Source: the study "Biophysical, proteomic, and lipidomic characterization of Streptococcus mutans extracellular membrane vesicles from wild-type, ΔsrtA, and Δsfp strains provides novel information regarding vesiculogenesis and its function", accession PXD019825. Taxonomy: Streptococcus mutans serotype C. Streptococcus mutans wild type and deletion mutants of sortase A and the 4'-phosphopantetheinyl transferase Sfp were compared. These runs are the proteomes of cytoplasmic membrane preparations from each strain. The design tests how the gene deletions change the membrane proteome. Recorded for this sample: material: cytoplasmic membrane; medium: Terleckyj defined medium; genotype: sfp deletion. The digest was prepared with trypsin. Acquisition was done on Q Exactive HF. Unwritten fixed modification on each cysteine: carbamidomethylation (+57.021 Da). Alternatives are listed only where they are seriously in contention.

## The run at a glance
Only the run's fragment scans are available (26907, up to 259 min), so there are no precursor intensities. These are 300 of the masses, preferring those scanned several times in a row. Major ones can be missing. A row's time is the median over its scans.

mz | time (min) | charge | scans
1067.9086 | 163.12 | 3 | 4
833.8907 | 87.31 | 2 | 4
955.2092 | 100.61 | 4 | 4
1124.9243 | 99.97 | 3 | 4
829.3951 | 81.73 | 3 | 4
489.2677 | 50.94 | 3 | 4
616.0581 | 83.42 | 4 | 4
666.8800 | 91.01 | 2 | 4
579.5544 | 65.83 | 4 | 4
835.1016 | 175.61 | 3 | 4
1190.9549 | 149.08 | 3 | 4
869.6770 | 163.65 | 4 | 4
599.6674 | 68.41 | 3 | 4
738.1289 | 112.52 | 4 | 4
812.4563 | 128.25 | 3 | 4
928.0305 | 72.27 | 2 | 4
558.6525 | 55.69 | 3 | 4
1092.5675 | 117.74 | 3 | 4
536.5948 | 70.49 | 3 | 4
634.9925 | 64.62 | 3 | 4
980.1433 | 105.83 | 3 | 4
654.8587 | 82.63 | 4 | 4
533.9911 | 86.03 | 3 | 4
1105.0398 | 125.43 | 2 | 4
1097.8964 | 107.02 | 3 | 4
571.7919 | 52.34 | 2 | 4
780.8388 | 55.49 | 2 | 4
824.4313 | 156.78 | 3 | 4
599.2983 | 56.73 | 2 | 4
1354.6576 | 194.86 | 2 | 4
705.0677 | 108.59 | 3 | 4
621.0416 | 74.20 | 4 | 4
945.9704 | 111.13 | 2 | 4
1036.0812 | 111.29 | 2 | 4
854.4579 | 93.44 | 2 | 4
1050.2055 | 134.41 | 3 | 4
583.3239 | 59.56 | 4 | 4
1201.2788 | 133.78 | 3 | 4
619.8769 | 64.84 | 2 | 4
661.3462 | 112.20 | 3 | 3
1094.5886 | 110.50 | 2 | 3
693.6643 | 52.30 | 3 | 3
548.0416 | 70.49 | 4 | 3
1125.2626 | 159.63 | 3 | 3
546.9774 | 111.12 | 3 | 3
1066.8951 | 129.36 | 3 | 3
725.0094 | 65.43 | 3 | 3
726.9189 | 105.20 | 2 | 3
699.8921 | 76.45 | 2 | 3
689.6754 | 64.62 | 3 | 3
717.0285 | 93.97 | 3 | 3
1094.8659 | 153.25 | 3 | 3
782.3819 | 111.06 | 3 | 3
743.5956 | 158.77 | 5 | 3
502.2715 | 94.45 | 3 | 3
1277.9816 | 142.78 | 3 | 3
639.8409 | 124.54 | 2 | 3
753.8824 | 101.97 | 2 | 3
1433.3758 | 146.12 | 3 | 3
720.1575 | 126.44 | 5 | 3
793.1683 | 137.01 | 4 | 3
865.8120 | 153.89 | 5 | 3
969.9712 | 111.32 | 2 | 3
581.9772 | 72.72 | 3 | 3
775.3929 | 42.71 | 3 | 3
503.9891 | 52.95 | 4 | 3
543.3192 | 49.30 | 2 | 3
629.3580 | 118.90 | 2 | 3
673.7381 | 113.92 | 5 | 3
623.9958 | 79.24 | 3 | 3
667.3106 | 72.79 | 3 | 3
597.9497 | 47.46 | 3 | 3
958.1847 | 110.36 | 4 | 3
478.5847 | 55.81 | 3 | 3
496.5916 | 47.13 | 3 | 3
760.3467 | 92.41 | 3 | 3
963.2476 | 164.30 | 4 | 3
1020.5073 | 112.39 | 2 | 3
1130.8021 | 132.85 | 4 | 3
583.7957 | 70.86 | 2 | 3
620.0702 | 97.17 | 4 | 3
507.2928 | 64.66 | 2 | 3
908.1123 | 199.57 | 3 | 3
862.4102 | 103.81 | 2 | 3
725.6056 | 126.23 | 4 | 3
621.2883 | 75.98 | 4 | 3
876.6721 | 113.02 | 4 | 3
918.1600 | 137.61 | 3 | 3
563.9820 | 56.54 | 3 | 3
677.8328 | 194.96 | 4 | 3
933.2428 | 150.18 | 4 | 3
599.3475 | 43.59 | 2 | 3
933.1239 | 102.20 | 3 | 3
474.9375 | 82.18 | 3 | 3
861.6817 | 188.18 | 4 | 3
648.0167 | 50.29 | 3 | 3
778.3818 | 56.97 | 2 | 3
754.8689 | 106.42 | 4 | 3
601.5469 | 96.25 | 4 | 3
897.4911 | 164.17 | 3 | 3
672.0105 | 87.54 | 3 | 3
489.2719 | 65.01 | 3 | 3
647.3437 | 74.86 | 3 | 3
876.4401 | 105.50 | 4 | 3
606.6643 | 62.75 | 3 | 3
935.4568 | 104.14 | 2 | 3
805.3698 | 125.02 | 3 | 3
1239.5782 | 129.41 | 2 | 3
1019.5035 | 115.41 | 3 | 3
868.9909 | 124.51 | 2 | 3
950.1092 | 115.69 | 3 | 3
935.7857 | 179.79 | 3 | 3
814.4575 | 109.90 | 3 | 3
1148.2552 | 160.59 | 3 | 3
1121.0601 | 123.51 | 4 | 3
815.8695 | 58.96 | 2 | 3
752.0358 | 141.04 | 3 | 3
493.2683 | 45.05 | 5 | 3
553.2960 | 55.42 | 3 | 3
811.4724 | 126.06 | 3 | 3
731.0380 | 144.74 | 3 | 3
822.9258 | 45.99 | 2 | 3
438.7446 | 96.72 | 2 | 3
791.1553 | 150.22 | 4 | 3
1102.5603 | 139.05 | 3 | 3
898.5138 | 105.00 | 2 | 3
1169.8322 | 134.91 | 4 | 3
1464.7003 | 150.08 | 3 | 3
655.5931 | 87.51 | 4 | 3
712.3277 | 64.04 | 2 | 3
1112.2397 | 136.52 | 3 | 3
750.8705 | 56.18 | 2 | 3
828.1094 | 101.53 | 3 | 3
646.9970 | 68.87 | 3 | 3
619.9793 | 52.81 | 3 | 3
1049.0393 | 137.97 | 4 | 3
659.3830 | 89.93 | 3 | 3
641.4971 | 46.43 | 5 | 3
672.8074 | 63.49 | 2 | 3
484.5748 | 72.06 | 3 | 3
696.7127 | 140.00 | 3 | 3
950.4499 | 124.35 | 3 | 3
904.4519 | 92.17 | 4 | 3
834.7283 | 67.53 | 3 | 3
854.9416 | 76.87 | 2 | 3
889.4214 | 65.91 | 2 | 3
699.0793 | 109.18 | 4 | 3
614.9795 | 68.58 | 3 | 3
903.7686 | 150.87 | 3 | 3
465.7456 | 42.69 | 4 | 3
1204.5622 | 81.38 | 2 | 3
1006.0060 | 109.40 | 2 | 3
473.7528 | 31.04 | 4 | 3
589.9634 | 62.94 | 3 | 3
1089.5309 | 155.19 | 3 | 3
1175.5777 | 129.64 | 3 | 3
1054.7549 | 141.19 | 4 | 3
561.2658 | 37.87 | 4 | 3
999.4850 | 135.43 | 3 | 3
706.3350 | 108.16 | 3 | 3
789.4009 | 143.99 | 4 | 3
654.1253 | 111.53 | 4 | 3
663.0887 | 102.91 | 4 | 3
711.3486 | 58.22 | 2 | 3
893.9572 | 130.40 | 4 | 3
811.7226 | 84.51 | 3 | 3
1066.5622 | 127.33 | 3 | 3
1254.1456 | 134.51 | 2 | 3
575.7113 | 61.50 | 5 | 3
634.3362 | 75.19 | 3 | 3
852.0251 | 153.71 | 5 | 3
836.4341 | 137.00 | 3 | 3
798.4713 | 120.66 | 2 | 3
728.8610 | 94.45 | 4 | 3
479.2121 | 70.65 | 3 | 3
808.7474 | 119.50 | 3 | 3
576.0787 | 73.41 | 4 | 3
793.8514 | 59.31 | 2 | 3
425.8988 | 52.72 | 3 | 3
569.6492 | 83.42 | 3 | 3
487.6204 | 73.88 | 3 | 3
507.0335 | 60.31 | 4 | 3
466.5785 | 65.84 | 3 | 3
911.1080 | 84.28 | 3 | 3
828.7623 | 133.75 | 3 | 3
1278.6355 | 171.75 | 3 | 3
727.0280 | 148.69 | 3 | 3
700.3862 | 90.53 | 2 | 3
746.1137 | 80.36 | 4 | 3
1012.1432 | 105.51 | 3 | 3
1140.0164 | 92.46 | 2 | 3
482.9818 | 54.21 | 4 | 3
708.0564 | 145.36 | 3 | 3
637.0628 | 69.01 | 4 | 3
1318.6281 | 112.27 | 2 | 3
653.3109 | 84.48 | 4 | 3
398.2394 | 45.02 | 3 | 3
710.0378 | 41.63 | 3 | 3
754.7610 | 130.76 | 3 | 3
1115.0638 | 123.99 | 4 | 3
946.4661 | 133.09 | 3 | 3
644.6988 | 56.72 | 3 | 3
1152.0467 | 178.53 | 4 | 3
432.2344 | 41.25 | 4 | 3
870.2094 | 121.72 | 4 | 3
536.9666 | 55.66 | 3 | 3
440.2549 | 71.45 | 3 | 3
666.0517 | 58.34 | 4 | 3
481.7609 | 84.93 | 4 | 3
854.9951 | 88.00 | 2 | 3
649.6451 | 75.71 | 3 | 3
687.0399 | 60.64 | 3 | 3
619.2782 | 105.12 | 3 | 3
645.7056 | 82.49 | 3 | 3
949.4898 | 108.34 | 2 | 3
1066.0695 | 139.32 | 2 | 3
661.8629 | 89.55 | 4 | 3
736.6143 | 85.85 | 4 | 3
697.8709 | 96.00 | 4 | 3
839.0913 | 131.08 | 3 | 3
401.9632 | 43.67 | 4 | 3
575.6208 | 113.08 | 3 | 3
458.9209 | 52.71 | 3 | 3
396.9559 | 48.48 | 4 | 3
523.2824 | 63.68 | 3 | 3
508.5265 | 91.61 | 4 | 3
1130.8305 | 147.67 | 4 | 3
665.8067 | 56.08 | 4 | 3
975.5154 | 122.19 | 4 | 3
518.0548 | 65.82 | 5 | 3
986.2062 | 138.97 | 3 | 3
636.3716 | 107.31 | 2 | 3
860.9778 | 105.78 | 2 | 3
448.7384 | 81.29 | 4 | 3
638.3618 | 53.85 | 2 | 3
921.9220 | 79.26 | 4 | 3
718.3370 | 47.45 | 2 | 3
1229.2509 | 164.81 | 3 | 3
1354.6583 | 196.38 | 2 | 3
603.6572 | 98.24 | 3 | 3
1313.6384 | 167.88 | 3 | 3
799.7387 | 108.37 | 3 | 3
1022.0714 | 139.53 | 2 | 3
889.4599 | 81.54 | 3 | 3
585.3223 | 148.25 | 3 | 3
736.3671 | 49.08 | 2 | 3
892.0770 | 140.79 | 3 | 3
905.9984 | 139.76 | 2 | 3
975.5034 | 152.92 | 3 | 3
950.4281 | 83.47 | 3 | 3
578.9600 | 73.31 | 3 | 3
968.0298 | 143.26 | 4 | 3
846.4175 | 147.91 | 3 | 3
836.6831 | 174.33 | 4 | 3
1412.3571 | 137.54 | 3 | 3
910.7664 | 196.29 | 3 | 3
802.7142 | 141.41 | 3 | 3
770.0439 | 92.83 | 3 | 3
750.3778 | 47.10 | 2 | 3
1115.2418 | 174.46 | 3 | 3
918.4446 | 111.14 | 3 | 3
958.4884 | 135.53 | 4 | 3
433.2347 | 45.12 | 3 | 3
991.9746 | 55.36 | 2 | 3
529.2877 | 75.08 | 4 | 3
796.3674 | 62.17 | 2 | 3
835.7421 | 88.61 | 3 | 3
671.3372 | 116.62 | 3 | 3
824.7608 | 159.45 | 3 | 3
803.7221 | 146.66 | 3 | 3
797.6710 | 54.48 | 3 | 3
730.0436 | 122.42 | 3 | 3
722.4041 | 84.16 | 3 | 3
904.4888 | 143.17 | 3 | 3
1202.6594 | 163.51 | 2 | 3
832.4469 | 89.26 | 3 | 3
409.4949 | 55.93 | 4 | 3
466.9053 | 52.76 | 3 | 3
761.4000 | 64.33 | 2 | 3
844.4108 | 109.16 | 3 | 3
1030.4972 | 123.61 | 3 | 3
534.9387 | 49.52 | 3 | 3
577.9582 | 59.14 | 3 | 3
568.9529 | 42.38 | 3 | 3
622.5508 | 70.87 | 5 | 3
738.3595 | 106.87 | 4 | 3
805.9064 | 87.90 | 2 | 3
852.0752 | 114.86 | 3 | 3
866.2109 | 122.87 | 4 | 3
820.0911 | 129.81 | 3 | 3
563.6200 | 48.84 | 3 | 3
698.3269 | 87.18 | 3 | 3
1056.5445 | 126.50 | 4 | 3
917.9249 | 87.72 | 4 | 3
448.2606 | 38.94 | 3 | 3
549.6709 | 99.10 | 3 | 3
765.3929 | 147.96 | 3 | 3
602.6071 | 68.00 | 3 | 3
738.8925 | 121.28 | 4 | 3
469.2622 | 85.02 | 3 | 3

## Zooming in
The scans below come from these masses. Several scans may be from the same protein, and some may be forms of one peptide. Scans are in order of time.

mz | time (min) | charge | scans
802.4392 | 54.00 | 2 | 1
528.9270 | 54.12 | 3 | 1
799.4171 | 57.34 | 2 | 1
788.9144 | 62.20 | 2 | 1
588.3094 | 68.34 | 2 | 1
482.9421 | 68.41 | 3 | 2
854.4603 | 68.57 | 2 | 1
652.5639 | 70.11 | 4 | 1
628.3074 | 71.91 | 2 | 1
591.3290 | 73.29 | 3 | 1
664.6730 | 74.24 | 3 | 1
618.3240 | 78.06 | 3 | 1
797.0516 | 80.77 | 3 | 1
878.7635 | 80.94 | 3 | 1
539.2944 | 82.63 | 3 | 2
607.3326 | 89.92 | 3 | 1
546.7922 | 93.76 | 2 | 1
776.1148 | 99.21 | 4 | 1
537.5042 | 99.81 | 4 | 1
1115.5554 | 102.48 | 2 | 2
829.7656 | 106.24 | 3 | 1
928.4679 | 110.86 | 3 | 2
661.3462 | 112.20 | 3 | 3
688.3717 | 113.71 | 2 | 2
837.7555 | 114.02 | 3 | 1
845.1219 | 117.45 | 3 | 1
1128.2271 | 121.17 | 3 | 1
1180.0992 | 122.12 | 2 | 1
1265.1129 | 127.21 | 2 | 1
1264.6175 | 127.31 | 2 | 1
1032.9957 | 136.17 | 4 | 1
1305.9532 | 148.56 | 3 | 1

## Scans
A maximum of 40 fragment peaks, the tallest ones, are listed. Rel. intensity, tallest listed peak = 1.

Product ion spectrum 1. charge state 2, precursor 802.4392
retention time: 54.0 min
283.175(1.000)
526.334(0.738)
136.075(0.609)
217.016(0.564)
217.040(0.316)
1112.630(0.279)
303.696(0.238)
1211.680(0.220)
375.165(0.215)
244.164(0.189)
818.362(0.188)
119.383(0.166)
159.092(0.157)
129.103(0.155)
Likeliest peptide: AGYTVTDLSGLPGKPK
Reliability: 90%
Source protein: Aldoketomutase (lguL, Q8DSZ8)
Assigned peaks:
244.164: y2
526.334: y5
1112.630: y11
1211.680: y12
129.103: y1-H2O
375.165: b4-H2O
283.175: internal PGK
136.075: imm. Y

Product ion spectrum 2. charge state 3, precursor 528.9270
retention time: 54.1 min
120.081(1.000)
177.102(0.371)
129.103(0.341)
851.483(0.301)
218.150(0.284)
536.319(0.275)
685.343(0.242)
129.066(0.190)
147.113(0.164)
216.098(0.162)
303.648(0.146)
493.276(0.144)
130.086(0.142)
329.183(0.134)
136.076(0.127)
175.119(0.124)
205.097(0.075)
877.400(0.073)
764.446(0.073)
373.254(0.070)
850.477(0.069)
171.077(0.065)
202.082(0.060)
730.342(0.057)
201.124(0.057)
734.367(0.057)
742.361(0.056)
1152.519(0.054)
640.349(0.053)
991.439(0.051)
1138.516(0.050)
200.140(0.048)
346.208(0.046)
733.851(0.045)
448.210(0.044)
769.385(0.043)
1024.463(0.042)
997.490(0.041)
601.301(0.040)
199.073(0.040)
Likeliest peptide: TNTDRVEEFFQAK
Reliability: 99%
Source protein: Global transcriptional regulator CodY (codY, P59388)
Assigned peaks:
147.113: y1
218.150: y2
346.208: y3
493.276: y4
640.349: y5
769.385: y6
997.490: y8
685.343: y11++
742.361: y12++
216.098: b2
129.103: y1-H2O
130.086: y1-NH3
200.140: y2-H2O
201.124: y2-NH3
329.183: y3-NH3
733.851: y12-NH3++
199.073: b2-NH3
120.081: imm. F

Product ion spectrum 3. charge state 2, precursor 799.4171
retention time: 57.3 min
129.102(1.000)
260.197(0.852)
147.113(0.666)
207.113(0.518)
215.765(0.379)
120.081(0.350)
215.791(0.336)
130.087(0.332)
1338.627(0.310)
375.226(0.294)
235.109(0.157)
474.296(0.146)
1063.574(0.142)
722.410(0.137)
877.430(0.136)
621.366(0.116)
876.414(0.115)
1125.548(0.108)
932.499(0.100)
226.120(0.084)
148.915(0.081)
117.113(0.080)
Likeliest peptide: SFGDKNQVTFVDIK
Reliability: 99%
Source protein: DUF3137 domain-containing protein (IGS65_007945, A0AAX1K1G5)
Assigned peaks:
147.113: y1
260.197: y2
375.226: y3
474.296: y4
621.366: y5
722.410: y6
1063.574: y9
235.109: b2
876.414: b8
1338.627: b12
129.102: y1-H2O
130.087: y1-NH3
932.499: y8-NH3
207.113: a2
120.081: imm. F

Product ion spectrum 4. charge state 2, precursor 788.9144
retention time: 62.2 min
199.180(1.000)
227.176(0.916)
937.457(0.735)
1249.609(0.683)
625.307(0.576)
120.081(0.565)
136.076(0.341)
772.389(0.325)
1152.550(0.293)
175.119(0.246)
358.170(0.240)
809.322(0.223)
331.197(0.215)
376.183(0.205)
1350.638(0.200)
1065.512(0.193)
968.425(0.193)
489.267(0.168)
Likeliest peptide: LITPSQGDIYLNDK
Reliability: 99%
Source protein: ABC-type quaternary amine transporter (IGS65_002770, A0AAX1K4H2)
Assigned peaks:
376.183: y3
489.267: y4
937.457: y8
1065.512: y9
1152.550: y10
1249.609: y11
625.307: y11++
1350.638: y12
227.176: b2
358.170: y3-H2O
199.180: a2
136.076: imm. Y

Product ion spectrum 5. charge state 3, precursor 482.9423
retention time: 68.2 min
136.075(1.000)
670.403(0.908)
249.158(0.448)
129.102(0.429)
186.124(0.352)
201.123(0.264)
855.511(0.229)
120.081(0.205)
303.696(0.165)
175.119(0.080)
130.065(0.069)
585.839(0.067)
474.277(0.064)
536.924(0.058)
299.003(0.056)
Likeliest peptide: YLSDIGKPVWIR
Reliability: 90%
Source protein: Pyruvate formate-lyase-activating enzyme (act, O68575)
Assigned peaks:
175.119: y1
474.277: y3
670.403: y5
855.511: y7
585.839: y10++
249.158: a2
186.124: internal GK
201.123: internal LS
136.075: imm. Y

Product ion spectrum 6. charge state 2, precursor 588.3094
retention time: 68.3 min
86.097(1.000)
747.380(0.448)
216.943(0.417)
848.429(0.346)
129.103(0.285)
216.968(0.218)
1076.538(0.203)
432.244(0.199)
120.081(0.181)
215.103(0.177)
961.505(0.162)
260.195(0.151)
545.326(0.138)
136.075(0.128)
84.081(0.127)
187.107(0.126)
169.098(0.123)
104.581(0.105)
Likeliest peptide: VDLTSDIGDLK
Reliability: 99%
Source protein: Efflux RND transporter periplasmic adaptor subunit (IGS65_003825, A0AAX1K4G5)
Assigned peaks:
260.195: y2
432.244: y4
545.326: y5
747.380: y7
848.429: y8
961.505: y9
1076.538: y10
215.103: b2
129.103: y1-H2O
187.107: a2
84.081: imm. K-NH3
86.097: imm. L/I

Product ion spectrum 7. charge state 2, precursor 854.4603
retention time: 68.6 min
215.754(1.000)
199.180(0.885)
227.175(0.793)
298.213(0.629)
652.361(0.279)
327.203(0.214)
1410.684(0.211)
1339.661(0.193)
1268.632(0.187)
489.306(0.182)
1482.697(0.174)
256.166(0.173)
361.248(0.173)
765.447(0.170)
Likeliest peptide: ILAAASCQQLYQTLK
Reliability: 99%
Source protein: GNAT family N-acetyltransferase (IGS65_002065, A0AAX1K4A8)
Assigned peaks:
361.248: y3
489.306: y4
652.361: y5
765.447: y6
1268.632: y10
1339.661: y11
1410.684: y12
227.175: b2
298.213: b3
199.180: a2
256.166: internal LAA
327.203: internal LAAA

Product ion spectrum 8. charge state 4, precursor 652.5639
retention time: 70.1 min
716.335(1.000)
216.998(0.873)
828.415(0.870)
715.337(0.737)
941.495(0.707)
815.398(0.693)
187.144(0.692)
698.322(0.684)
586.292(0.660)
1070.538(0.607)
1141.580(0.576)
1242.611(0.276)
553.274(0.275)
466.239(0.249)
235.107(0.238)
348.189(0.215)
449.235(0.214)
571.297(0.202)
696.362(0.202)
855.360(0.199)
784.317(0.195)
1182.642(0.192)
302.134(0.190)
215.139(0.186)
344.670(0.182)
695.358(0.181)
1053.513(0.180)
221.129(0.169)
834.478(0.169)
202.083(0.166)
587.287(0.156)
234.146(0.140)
Likeliest peptide: TLNHSYVNSSDFTAELLEHTNSK
Reliability: 99%
Source protein: ORF7 protein (ORF7, O82879)
Assigned peaks:
234.146: y2
348.189: y3
449.235: y4
586.292: y5
715.337: y6
828.415: y7
941.495: y8
1070.538: y9
1141.580: y10
571.297: y10++
1242.611: y11
695.358: y12++
215.139: b2
466.239: b4
553.274: b5
716.335: b6
815.398: b7
1053.513: y9-NH3
698.322: b6-H2O
187.144: a2
202.083: internal NS
302.134: internal TAE

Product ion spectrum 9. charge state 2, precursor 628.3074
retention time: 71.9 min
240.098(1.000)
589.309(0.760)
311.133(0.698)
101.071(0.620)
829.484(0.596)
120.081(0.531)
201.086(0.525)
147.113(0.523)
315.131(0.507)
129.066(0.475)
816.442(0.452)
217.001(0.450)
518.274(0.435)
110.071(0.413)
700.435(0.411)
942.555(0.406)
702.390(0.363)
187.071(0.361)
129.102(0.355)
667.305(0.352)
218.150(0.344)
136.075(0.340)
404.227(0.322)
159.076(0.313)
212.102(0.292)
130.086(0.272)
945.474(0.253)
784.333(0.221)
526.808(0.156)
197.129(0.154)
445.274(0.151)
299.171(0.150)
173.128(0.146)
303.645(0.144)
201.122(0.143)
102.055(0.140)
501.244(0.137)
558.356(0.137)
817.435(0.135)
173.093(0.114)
Likeliest peptide: [Gln->pyro-Glu]-QQAENLANWAK
Reliability: 99%
Source protein: Single-stranded DNA-binding protein (ssb, Q8DSD8)
Assigned peaks:
147.113: y1
218.150: y2
404.227: y3
518.274: y4
589.309: y5
702.390: y6
816.442: y7
945.474: y8
240.098: b2
311.133: b3
667.305: b6
129.102: y1-H2O
130.086: y1-NH3
201.122: y2-NH3
501.244: y4-NH3
212.102: a2
173.093: internal AE-CO
201.086: internal AE
299.171: internal NLA
101.071: imm. Q
102.055: imm. E
Apparently also in the isolation window: GEQLEAAINALK, 2+, precursor 628.85. Ions: b2 187.071, b3 315.131, y4 445.274, y5 558.356, y7 700.435, y9 942.555

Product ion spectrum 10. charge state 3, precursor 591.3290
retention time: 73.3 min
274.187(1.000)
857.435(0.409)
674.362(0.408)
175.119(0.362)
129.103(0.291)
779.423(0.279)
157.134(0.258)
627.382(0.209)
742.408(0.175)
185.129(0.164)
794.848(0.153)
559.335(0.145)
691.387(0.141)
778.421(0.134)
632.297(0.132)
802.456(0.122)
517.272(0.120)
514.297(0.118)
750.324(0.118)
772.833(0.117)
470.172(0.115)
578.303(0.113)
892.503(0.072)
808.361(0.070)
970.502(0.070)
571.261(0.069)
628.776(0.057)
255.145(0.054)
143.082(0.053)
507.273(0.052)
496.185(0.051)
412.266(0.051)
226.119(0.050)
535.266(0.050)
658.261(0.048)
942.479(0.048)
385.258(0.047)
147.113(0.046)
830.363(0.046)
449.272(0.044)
Likeliest peptide: RLAAFDKIDDLELPR
Reliability: 99%
Source protein: ABC transporter, membrane protein (SMU_248, Q8DW31)
Assigned peaks:
175.119: y1
385.258: y3
514.297: y4
627.382: y5
742.408: y6
857.435: y7
412.266: b4
559.335: b5
674.362: b6
802.456: b7
255.145: y2-NH3
449.272: b8-H2O++
507.273: b9-NH3++

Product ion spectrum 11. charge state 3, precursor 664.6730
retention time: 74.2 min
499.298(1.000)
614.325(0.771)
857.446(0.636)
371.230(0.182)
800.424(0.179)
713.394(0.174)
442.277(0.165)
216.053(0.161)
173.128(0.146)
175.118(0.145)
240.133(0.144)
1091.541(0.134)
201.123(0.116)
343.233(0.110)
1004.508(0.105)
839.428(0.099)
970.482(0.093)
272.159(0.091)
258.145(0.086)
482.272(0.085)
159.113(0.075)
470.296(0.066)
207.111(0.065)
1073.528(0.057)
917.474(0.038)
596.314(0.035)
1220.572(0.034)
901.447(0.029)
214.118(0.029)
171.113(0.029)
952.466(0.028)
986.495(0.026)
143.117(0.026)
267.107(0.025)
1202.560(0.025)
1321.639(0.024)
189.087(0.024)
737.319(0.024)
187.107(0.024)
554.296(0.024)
Likeliest peptide: VTGLVNSTESFGSVDGPGIR
Reliability: 99%
Source protein: Pyruvate formate-lyase-activating enzyme (act, O68575)
Assigned peaks:
175.118: y1
442.277: y4
499.298: y5
614.325: y6
713.394: y7
800.424: y8
857.446: y9
1004.508: y10
1091.541: y11
1220.572: y12
1321.639: y13
201.123: b2
258.145: b3
371.230: b4
470.296: b5
482.272: y5-NH3
596.314: y6-H2O
839.428: y9-H2O
986.495: y10-H2O
1073.528: y11-H2O
240.133: b3-H2O
970.482: b10-H2O
173.128: a2
343.233: a4
143.117: internal GL-CO
159.113: internal SV-CO
171.113: internal GL
187.107: internal SV
189.087: internal ST
214.118: internal VN
272.159: internal TGL

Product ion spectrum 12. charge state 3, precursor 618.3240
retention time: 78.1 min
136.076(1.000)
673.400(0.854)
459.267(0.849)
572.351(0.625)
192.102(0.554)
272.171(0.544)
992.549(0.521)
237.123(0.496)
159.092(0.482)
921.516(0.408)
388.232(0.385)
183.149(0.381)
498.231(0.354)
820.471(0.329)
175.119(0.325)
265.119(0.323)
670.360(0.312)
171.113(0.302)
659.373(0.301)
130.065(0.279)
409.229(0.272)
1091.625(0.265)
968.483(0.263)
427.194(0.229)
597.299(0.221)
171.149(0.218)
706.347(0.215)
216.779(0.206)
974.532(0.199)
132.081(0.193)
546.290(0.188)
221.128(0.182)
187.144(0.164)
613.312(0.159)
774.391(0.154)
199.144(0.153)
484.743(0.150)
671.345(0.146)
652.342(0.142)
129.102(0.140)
Likeliest peptide: YTPSNQAVATFTLAVNR
Reliability: 99%
Source protein: Single-stranded DNA-binding protein (ssb, Q8DSD8)
Assigned peaks:
175.119: y1
388.232: y3
459.267: y4
572.351: y5
673.400: y6
820.471: y7
921.516: y8
992.549: y9
1091.625: y10
265.119: b2
974.532: y9-H2O
237.123: a2
171.113: internal AV
427.194: internal PSNQ
498.231: internal PSNQA
597.299: internal PSNQAV
136.076: imm. Y

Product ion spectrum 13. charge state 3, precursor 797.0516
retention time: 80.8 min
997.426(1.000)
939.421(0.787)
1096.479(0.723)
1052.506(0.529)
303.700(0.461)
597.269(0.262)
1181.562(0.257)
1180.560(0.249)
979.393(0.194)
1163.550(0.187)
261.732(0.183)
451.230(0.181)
Likeliest peptide: EHAISTQDDVIQIDNISMMTK
Reliability: 90%
Source protein: DUF3137 domain-containing protein (IGS65_007945, A0AAX1K1G5)
Assigned peaks:
597.269: y5
939.421: y8
1052.506: y9
1180.560: y10
451.230: b4
997.426: b9
1096.479: b10
1163.550: y10-NH3
979.393: b9-H2O
1181.562: y10 isotope

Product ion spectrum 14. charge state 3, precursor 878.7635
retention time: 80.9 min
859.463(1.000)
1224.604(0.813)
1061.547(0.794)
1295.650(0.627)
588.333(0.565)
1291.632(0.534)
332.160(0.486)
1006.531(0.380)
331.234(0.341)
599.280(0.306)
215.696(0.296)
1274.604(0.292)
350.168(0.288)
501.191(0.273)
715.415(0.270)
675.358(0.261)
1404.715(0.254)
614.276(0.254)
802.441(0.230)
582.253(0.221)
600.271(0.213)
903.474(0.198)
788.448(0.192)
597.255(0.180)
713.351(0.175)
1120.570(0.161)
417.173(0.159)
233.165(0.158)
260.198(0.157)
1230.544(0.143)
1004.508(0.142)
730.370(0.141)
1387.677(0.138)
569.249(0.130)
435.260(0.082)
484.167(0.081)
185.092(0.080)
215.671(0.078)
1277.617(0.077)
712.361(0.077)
Likeliest peptide: GSSNATVLGDDNVIGNNFGSGNNVAIK
Reliability: 90%
Source protein: DUF3137 domain-containing protein (IGS65_007945, A0AAX1K1G5)
Assigned peaks:
260.198: y2
331.234: y3
715.415: y7
802.441: y8
859.463: y9
1006.531: y10
1120.570: y11
1291.632: y13
1404.715: y14
417.173: b5
730.370: b8
1230.544: b13
1274.604: y13-NH3
1387.677: y14-NH3
501.191: b6-NH3
599.280: b7-H2O
600.271: b7-NH3
712.361: b8-H2O
713.351: b8-NH3
Apparently also in the isolation window: TTFIAYGTDLSPSGLSK, 2+, precursor 879.45. Ions: b3 350.168, y6 588.333, y8 788.448, y9 903.474, y11 1061.547, y12 1224.604, y13 1295.650

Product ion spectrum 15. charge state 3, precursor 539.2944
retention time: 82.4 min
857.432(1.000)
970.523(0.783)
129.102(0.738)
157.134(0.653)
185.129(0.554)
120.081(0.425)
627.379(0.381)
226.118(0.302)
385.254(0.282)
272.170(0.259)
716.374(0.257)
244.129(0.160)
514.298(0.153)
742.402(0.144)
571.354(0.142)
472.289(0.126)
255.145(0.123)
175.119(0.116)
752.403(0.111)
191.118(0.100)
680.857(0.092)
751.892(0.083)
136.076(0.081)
Compared with scan 10, the neutral mass is about 156.10 Da lighter. Recurring here: that scan's y1, y3, y4, y5, y6 and y7.
Likeliest peptide: LAAFDKIDDLELPR
Reliability: 99%
Source protein: ABC transporter, membrane protein (SMU_248, Q8DW31)
Assigned peaks:
175.119: y1
272.170: y2
385.254: y3
514.298: y4
627.379: y5
742.402: y6
857.432: y7
970.523: y8
680.857: y11++
716.374: y12++
751.892: y13++
185.129: b2
255.145: y2-NH3
157.134: a2
244.129: internal DK
120.081: imm. F

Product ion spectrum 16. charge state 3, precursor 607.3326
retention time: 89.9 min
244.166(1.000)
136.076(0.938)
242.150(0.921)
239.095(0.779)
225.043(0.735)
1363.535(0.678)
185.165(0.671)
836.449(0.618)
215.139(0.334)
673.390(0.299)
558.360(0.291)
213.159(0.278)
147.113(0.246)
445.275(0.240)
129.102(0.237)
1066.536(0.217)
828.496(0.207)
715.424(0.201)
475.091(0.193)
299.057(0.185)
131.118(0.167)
Likeliest peptide: LQIQGTLTEYDLANIK
Reliability: 90%
Source protein: Efflux RND transporter periplasmic adaptor subunit (IGS65_003825, A0AAX1K4G5)
Assigned peaks:
147.113: y1
445.275: y4
558.360: y5
673.390: y6
836.449: y7
1066.536: y9
242.150: b2
129.102: y1-H2O
136.076: imm. Y

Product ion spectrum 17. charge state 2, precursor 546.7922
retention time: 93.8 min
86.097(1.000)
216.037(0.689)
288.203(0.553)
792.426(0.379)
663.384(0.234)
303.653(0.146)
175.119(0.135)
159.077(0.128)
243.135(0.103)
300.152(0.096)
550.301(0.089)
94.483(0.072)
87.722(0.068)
Likeliest peptide: DAIEIFDIR at M+1
Reliability: 99%
Source protein: GntR family transcriptional regulator (IGS65_003170, A0AAX1K4P3)
Assigned peaks:
175.119: y1
288.203: y2
550.301: y4
663.384: y5
792.426: y6
300.152: b3
159.077: a2
243.135: internal IE
86.097: imm. L/I

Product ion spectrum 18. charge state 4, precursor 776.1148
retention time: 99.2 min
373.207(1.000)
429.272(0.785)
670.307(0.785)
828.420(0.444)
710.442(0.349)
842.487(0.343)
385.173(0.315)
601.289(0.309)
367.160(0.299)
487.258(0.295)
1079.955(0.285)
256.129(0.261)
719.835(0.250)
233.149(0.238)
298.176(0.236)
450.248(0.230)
Likeliest peptide: VMPGTEFFLGHSEHVLDDDFNLNNPEK
Reliability: 60%
Source protein: NADPH-dependent FMN reductase-like domain-containing protein (SMU_179, Q8DW89), if the peptide is right
Assigned peaks:
373.207: y3
487.258: y4
601.289: y5
828.420: y7
256.129: internal PGT
385.173: internal PGTE

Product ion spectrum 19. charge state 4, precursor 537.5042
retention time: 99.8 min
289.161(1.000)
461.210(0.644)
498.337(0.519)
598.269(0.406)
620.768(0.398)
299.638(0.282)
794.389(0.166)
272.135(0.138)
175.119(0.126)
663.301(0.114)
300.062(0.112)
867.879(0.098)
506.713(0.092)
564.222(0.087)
Likeliest peptide: LCCLFKDDAIIEANDGHR
Reliability: 45%
Source protein: SnoaL-like domain-containing protein (SMU_1237c, Q8DTT6), if the peptide is right
Assigned peaks:
175.119: y1
598.269: y5
299.638: y5++
663.301: y12++

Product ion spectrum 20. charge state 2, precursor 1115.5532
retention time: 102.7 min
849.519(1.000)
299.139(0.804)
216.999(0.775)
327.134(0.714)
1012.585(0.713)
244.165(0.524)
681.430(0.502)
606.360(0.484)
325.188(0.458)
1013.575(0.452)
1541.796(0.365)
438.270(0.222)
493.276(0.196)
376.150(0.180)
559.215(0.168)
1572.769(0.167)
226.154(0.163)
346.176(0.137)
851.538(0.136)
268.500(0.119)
Likeliest peptide: YYYSIDGENIYPAPNLLPK
Reliability: 90%
Source protein: Septum formation initiator family protein (IGS65_007645, A0AAX1K1V6)
Assigned peaks:
244.165: y2
681.430: y6
849.519: y8
1012.585: y9
327.134: b2
226.154: y2-H2O
559.215: b4-H2O
299.139: a2
325.188: internal PNL
438.270: internal PNLL
493.276: internal PAPNL
606.360: internal PAPNLL

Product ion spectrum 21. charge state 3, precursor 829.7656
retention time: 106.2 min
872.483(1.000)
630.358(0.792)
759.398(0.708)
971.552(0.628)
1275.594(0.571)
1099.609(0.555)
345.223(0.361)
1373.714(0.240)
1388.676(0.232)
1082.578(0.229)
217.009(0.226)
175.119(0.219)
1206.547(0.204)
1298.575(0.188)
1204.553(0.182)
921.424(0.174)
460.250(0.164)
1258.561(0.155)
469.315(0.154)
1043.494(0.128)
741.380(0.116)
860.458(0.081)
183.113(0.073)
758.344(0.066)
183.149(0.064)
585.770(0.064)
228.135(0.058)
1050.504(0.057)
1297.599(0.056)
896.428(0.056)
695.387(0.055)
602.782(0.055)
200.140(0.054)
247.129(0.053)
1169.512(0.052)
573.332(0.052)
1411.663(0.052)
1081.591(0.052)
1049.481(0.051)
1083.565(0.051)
Likeliest peptide: KININNYNDDAIQVLEGLDAVR
Reliability: 99%
Source protein: DNA topoisomerase 4 subunit B (parE, A0AAX1K4A9)
Assigned peaks:
175.119: y1
345.223: y3
460.250: y4
573.332: y5
630.358: y6
759.398: y7
872.483: y8
971.552: y9
1099.609: y10
469.315: b4
860.458: b7
1204.553: b10
602.782: b10++
1275.594: b11
1388.676: b12
741.380: y7-H2O
1081.591: y10-H2O
1082.578: y10-NH3
1258.561: b11-NH3
200.140: internal IN-CO
228.135: internal IN

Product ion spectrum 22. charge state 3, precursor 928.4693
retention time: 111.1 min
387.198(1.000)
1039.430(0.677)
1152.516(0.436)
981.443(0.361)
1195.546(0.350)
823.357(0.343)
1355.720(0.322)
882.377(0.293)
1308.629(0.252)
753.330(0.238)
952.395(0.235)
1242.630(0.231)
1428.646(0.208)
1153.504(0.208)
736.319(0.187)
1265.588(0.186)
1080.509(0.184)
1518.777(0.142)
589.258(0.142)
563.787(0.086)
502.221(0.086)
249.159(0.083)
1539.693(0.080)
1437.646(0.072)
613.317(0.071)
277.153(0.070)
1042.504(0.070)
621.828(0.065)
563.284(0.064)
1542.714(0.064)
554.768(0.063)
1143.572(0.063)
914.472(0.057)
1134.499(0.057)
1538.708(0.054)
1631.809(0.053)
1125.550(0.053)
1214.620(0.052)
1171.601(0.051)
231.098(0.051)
Likeliest peptide: VRTENISNQTVIYILSESFSDPDR
Reliability: 99%
Source protein: ORF7 protein (ORF7, O82879)
Assigned peaks:
387.198: y3
502.221: y4
589.258: y5
736.319: y6
823.357: y7
952.395: y8
1039.430: y9
1152.516: y10
1265.588: y11
1428.646: y12
914.472: b8
1143.572: b10
1242.630: b11
621.828: b11++
1355.720: b12
1518.777: b13
1134.499: y10-H2O
1125.550: b10-H2O
563.284: b10-H2O++
563.787: b10-NH3++
613.317: b11-NH3++
231.098: internal TE
249.159: internal IY-CO
277.153: internal IY
Apparently also in the isolation window: GMETELDVVEGMQFDR, 2+, precursor 928.41. Ions: y6 753.330, y7 882.377, y8 981.443, y9 1080.509, y13 1538.708

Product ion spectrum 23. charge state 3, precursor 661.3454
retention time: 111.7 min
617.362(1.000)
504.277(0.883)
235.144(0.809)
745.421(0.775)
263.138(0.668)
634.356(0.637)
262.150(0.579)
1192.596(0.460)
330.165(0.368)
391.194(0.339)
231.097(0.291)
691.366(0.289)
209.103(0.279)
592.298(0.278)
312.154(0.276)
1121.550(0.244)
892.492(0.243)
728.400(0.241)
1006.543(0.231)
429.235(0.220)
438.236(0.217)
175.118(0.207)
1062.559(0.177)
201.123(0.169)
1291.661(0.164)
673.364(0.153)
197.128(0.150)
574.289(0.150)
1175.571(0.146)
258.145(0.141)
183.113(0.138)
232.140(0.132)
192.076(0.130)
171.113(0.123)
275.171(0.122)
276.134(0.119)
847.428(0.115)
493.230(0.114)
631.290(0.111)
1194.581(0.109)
Likeliest peptide: VYVTEVVADNFQILESR
Reliability: 99%
Source protein: Single-stranded DNA-binding protein (ssb, Q8DSD8)
Assigned peaks:
175.118: y1
262.150: y2
391.194: y3
504.277: y4
617.362: y5
745.421: y6
892.492: y7
1006.543: y8
1121.550: y9
1192.596: y10
1291.661: y11
263.138: b2
592.298: b5
691.366: b6
728.400: y6-NH3
438.236: y7-NH3++
1175.571: y10-NH3
574.289: b5-H2O
673.364: b6-H2O
235.144: a2
171.113: internal VA
183.113: internal VT-H2O
201.123: internal VT
231.097: internal TE
276.134: internal FQ
312.154: internal VTE-H2O
330.165: internal VTE
429.235: internal VTEV
493.230: internal YVTE

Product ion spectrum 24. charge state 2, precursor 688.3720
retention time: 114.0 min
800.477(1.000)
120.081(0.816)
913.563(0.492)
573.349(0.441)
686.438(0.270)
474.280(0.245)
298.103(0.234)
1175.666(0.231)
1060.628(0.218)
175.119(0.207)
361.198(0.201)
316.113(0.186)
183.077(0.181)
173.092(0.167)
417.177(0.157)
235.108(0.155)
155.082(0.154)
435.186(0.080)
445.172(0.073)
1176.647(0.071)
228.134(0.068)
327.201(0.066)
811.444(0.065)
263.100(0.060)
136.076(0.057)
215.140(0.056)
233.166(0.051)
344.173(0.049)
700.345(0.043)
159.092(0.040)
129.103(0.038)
Likeliest peptide: EADFINIVIWR
Reliability: 99%
Source protein: Single-stranded DNA-binding protein (ssb, Q8DSD8)
Assigned peaks:
175.119: y1
361.198: y2
474.280: y3
573.349: y4
686.438: y5
800.477: y6
913.563: y7
1060.628: y8
1175.666: y9
316.113: b3
344.173: y2-NH3
183.077: b2-H2O
298.103: b3-H2O
445.172: b4-H2O
173.092: a2
228.134: internal IN
235.108: internal DF-CO
263.100: internal DF
327.201: internal NIV
120.081: imm. F
159.092: imm. W

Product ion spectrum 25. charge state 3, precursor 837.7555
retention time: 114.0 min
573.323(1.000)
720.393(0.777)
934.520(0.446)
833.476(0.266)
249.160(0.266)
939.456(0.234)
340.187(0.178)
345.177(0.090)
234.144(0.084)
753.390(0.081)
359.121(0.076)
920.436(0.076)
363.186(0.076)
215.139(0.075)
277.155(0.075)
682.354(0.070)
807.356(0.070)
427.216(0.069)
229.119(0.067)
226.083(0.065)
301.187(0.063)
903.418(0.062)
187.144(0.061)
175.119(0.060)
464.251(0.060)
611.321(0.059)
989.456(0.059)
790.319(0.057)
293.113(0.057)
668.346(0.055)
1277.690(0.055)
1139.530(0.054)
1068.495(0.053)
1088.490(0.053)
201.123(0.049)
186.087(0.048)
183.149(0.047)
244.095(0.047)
Likeliest peptide: IYDTEANLSVENDLTIFPIESK
Reliability: 90%
Source protein: Global transcriptional regulator CodY (codY, P59388)
Assigned peaks:
234.144: y2
363.186: y3
573.323: y5
720.393: y6
833.476: y7
934.520: y8
277.155: b2
807.356: b7
920.436: b8
345.177: y3-H2O
790.319: b7-NH3
989.456: b9-H2O
249.160: a2
186.087: internal AN
187.144: internal LT-CO
201.123: internal LS
215.139: internal LT
226.083: internal EN-H2O
229.119: internal VE
244.095: internal EN
340.187: internal PIE
359.121: internal END
427.216: internal PIES
Apparently also in the isolation window: AAMDDMGLDYYEAEGEAAFYGPK, 3+, precursor 838.69. Ions: y3 301.187, y4 464.251, y5 611.321, y6 682.354, y7 753.390, y9 939.456, y10 1068.495, y11 1139.530

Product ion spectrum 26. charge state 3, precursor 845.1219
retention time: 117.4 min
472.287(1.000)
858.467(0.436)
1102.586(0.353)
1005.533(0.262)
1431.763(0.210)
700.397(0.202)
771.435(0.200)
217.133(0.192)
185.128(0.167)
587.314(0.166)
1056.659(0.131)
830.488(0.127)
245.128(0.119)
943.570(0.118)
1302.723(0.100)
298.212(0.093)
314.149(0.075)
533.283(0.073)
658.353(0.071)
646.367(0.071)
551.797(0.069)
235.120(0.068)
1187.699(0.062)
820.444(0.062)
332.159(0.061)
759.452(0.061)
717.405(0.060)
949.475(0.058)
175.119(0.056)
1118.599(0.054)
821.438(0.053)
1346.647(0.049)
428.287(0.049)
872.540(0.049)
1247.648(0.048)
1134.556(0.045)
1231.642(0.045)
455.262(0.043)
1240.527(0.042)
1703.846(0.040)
Likeliest peptide: AIIANPHILLMDEPFSALDPISR
Reliability: 99%
Source protein: ABC-type quaternary amine transporter (IGS65_002770, A0AAX1K4H2)
Assigned peaks:
175.119: y1
472.287: y4
587.314: y5
700.397: y6
771.435: y7
858.467: y8
1005.533: y9
1102.586: y10
551.797: y10++
1346.647: y12
821.438: y22+++
185.128: b2
298.212: b3
717.405: b7
830.488: b8
943.570: b9
1056.659: b10
1187.699: b11
1302.723: b12
1431.763: b13
455.262: y4-NH3
217.133: internal PF-CO
235.120: internal PH
245.128: internal PF
314.149: internal PFS-H2O
332.159: internal PFS

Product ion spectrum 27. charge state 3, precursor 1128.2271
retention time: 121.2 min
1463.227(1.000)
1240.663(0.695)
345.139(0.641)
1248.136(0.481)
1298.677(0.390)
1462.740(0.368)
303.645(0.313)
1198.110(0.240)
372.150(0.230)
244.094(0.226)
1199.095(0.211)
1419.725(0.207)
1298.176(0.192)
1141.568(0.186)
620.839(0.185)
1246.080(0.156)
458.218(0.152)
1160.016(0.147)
Likeliest peptide: none found

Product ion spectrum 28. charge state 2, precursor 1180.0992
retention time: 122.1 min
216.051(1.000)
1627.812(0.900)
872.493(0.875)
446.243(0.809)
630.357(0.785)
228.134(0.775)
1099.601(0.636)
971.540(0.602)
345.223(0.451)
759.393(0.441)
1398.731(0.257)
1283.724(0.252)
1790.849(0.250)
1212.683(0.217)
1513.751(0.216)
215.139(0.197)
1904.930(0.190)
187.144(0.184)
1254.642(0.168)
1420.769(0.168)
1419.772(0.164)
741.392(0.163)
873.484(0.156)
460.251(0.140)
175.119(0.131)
Relative to scan 21, this peptide measures about 128.09 Da lighter. Recurring here: scan 21's y1, y3, y4, y6, y7, y8, y9 and y10.
Likeliest peptide: ININNYNDDAIQVLEGLDAVR
Reliability: 99%
Source protein: DNA topoisomerase 4 subunit B (parE, A0AAX1K4A9)
Assigned peaks:
175.119: y1
345.223: y3
460.251: y4
630.357: y6
759.393: y7
872.493: y8
971.540: y9
1099.601: y10
1212.683: y11
1283.724: y12
1398.731: y13
1513.751: y14
1627.812: y15
1790.849: y16
1904.930: y17
228.134: b2
741.392: y7-H2O

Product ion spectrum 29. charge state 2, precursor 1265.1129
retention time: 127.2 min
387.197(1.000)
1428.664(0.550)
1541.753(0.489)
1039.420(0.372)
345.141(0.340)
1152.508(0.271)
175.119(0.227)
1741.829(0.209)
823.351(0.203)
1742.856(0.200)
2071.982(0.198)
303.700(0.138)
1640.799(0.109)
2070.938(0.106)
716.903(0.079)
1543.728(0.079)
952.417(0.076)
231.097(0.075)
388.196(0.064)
Likeliest peptide: TENISNQTVIYILSESFSDPDR at M+1
Reliability: 75%
Other contenders: TENISN[Deamidated]QTVIYILSESFSDPDR (confidence 20%)
The 1 Da shift has two readings: isotope or deamidation.
Source protein: ORF7 protein (ORF7, O82879)
Assigned peaks, assuming the first:
175.119: y1
387.197: y3
823.351: y7
952.417: y8
1039.420: y9
1152.508: y10
1428.664: y12
1541.753: y13
1640.799: y14
231.097: b2
345.141: b3

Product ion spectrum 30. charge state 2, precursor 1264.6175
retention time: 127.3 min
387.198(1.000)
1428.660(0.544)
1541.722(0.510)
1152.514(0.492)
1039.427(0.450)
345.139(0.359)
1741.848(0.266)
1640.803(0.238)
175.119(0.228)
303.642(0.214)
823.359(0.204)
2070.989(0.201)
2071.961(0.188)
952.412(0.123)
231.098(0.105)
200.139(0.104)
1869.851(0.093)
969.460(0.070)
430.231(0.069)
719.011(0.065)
Relative to scan 22, this peptide measures about 255.17 Da lighter. The peaks in common include scan 22's y3, y7, y8, y9, y10 and y12.
Likeliest peptide: TENISNQTVIYILSESFSDPDR
Reliability: 99%
Source protein: ORF7 protein (ORF7, O82879)
Assigned peaks:
175.119: y1
387.198: y3
823.359: y7
952.412: y8
1039.427: y9
1152.514: y10
1428.660: y12
1541.722: y13
1640.803: y14
1741.848: y15
2070.989: y18
231.098: b2
345.139: b3
969.460: b9-H2O

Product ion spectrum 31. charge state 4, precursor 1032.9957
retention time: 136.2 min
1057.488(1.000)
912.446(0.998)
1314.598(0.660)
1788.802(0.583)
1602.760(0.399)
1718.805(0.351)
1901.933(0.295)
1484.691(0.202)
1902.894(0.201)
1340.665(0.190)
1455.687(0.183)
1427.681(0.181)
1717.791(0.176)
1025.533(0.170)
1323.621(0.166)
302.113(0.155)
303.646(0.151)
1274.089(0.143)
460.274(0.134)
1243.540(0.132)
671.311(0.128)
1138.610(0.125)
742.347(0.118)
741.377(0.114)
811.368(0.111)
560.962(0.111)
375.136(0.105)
Likeliest peptide: GRLDNDASIDWALGVMNEGNVIADFDSDLIGNGSHAELK
Reliability: 90%
Source protein: ABC transporter, membrane protein (SMU_248, Q8DW31)
Assigned peaks:
460.274: y4
741.377: y7
912.446: y9
1025.533: y10
1138.610: y11
1340.665: y13
1455.687: y14
1602.760: y15
1717.791: y16
1788.802: y17
1901.933: y18
671.311: b6
742.347: b7
1057.488: b10
1243.540: b11
1314.598: b12
1427.681: b13
1484.691: b14
1323.621: y13-NH3
811.368: b8-H2O
302.113: internal DW
1718.805: y16 isotope

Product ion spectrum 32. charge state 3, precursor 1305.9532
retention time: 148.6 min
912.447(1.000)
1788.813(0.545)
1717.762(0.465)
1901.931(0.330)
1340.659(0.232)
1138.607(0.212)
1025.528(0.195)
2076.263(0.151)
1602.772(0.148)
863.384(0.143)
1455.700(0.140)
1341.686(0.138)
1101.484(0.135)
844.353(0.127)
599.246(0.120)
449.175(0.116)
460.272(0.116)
Relative to scan 31, this peptide measures about 213.12 Da lighter. Recurring here: scan 31's y10, y11, y13, y14, y15, y16, y17 and y18. Shifted by that mass: scan 31's b10 to 844.353 (b8 here), b12 to 1101.484 (b10 here).
Likeliest peptide: LDNDASIDWALGVMNEGNVIADFDSDLIGNGSHAELK
Reliability: 90%
Source protein: ABC transporter, membrane protein (SMU_248, Q8DW31)
Assigned peaks:
460.272: y4
912.447: y9
1025.528: y10
1138.607: y11
1340.659: y13
1455.700: y14
1602.772: y15
1717.762: y16
1788.813: y17
1901.931: y18
844.353: b8
1101.484: b10

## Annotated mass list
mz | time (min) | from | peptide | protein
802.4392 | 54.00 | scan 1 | AGYTVTDLSGLPGKPK | lguL
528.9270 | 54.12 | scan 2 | TNTDRVEEFFQAK | codY
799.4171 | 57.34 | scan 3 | SFGDKNQVTFVDIK | DUF3137 domain-containing protein (A0AAX1K1G5)
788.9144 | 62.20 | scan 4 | LITPSQGDIYLNDK | ABC-type quaternary amine transporter (A0AAX1K4H2)
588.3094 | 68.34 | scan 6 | VDLTSDIGDLK | Efflux RND transporter periplasmic adaptor subunit (A0AAX1K4G5)
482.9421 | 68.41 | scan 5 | YLSDIGKPVWIR | act
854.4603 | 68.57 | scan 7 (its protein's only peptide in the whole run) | ILAAASCQQLYQTLK | GNAT family N-acetyltransferase (A0AAX1K4A8) (rests on one peptide)
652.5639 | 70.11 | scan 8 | TLNHSYVNSSDFTAELLEHTNSK | ORF7
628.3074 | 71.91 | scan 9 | [Gln->pyro-Glu]-QQAENLANWAK | ssb
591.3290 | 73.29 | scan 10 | RLAAFDKIDDLELPR | ABC transporter, membrane protein (Q8DW31)
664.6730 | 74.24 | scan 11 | VTGLVNSTESFGSVDGPGIR | act
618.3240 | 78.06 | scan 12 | YTPSNQAVATFTLAVNR | ssb
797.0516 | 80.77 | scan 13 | EHAISTQDDVIQIDNISMMTK | DUF3137 domain-containing protein (A0AAX1K1G5)
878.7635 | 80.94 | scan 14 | GSSNATVLGDDNVIGNNFGSGNNVAIK | DUF3137 domain-containing protein (A0AAX1K1G5)
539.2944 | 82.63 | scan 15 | LAAFDKIDDLELPR | ABC transporter, membrane protein (Q8DW31)
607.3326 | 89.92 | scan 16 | LQIQGTLTEYDLANIK | Efflux RND transporter periplasmic adaptor subunit (A0AAX1K4G5)
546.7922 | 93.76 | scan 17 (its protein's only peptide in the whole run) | DAIEIFDIR at M+1 | GntR family transcriptional regulator (A0AAX1K4P3) (rests on one peptide)
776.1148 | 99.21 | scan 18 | VMPGTEFFLGHSEHVLDDDFNLNNPEK (uncertain) | NADPH-dependent FMN reductase-like domain-containing protein (Q8DW89), if the peptide is right
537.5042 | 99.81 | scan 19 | LCCLFKDDAIIEANDGHR (only a guess) | SnoaL-like domain-containing protein (Q8DTT6), if the peptide is right
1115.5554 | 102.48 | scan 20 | YYYSIDGENIYPAPNLLPK | Septum formation initiator family protein (A0AAX1K1V6)
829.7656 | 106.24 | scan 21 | KININNYNDDAIQVLEGLDAVR | parE
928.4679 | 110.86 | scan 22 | VRTENISNQTVIYILSESFSDPDR | ORF7
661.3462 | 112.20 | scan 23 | VYVTEVVADNFQILESR | ssb
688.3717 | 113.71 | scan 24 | EADFINIVIWR | ssb
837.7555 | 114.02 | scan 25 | IYDTEANLSVENDLTIFPIESK | codY
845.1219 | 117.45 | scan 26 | AIIANPHILLMDEPFSALDPISR | ABC-type quaternary amine transporter (A0AAX1K4H2)
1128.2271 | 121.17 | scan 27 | unassigned | -
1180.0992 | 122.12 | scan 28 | ININNYNDDAIQVLEGLDAVR | parE
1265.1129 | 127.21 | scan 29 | TENISNQTVIYILSESFSDPDR at M+1 (uncertain) | ORF7
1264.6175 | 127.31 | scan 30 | TENISNQTVIYILSESFSDPDR | ORF7
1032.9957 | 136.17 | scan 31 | GRLDNDASIDWALGVMNEGNVIADFDSDLIGNGSHAELK | ABC transporter, membrane protein (Q8DW31)
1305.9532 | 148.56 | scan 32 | LDNDASIDWALGVMNEGNVIADFDSDLIGNGSHAELK | ABC transporter, membrane protein (Q8DW31)

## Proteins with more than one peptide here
- Scans 2 and 25: 2 peptides of Global transcriptional regulator CodY (codY, P59388). These scans cover residues 61-73 and 86-107 of its 261 residues.
- Scans 3, 13 and 14: 3 peptides of DUF3137 domain-containing protein (IGS65_007945, A0AAX1K1G5). These scans cover residues 26-46, 135-148 and 162-188 of its 291 residues.
- Scans 4 and 26: 2 peptides of ABC-type quaternary amine transporter (IGS65_002770, A0AAX1K4H2). These scans cover residues 50-63 and 149-171 of its 240 residues.
- Scans 5 and 11: 2 peptides of Pyruvate formate-lyase-activating enzyme (act, O68575). These scans cover residues 10-29 and 168-179 of its 263 residues.
- Scans 6 and 16: 2 peptides of Efflux RND transporter periplasmic adaptor subunit (IGS65_003825, A0AAX1K4G5). These scans cover residues 257-272 and 329-339 of its 433 residues.
- Scans 8, 22, 29 and 30: 3 peptides of ORF7 protein (ORF7, O82879). These scans cover residues 452-475 and 724-746 of its 803 residues.
- Scans 9, 12, 23 and 24: 4 peptides of Single-stranded DNA-binding protein (ssb, Q8DSD8). These scans cover residues 19-35, 45-66 and 90-106 of its 164 residues.
- Scans 10, 15, 31 and 32: 4 peptides of ABC transporter, membrane protein (SMU_248, Q8DW31). These scans cover residues 23-37 and 232-270 of its 420 residues.
- Scans 21 and 28: 2 peptides of DNA topoisomerase 4 subunit B (parE, A0AAX1K4A9). These scans cover residues 5-26 of its 649 residues.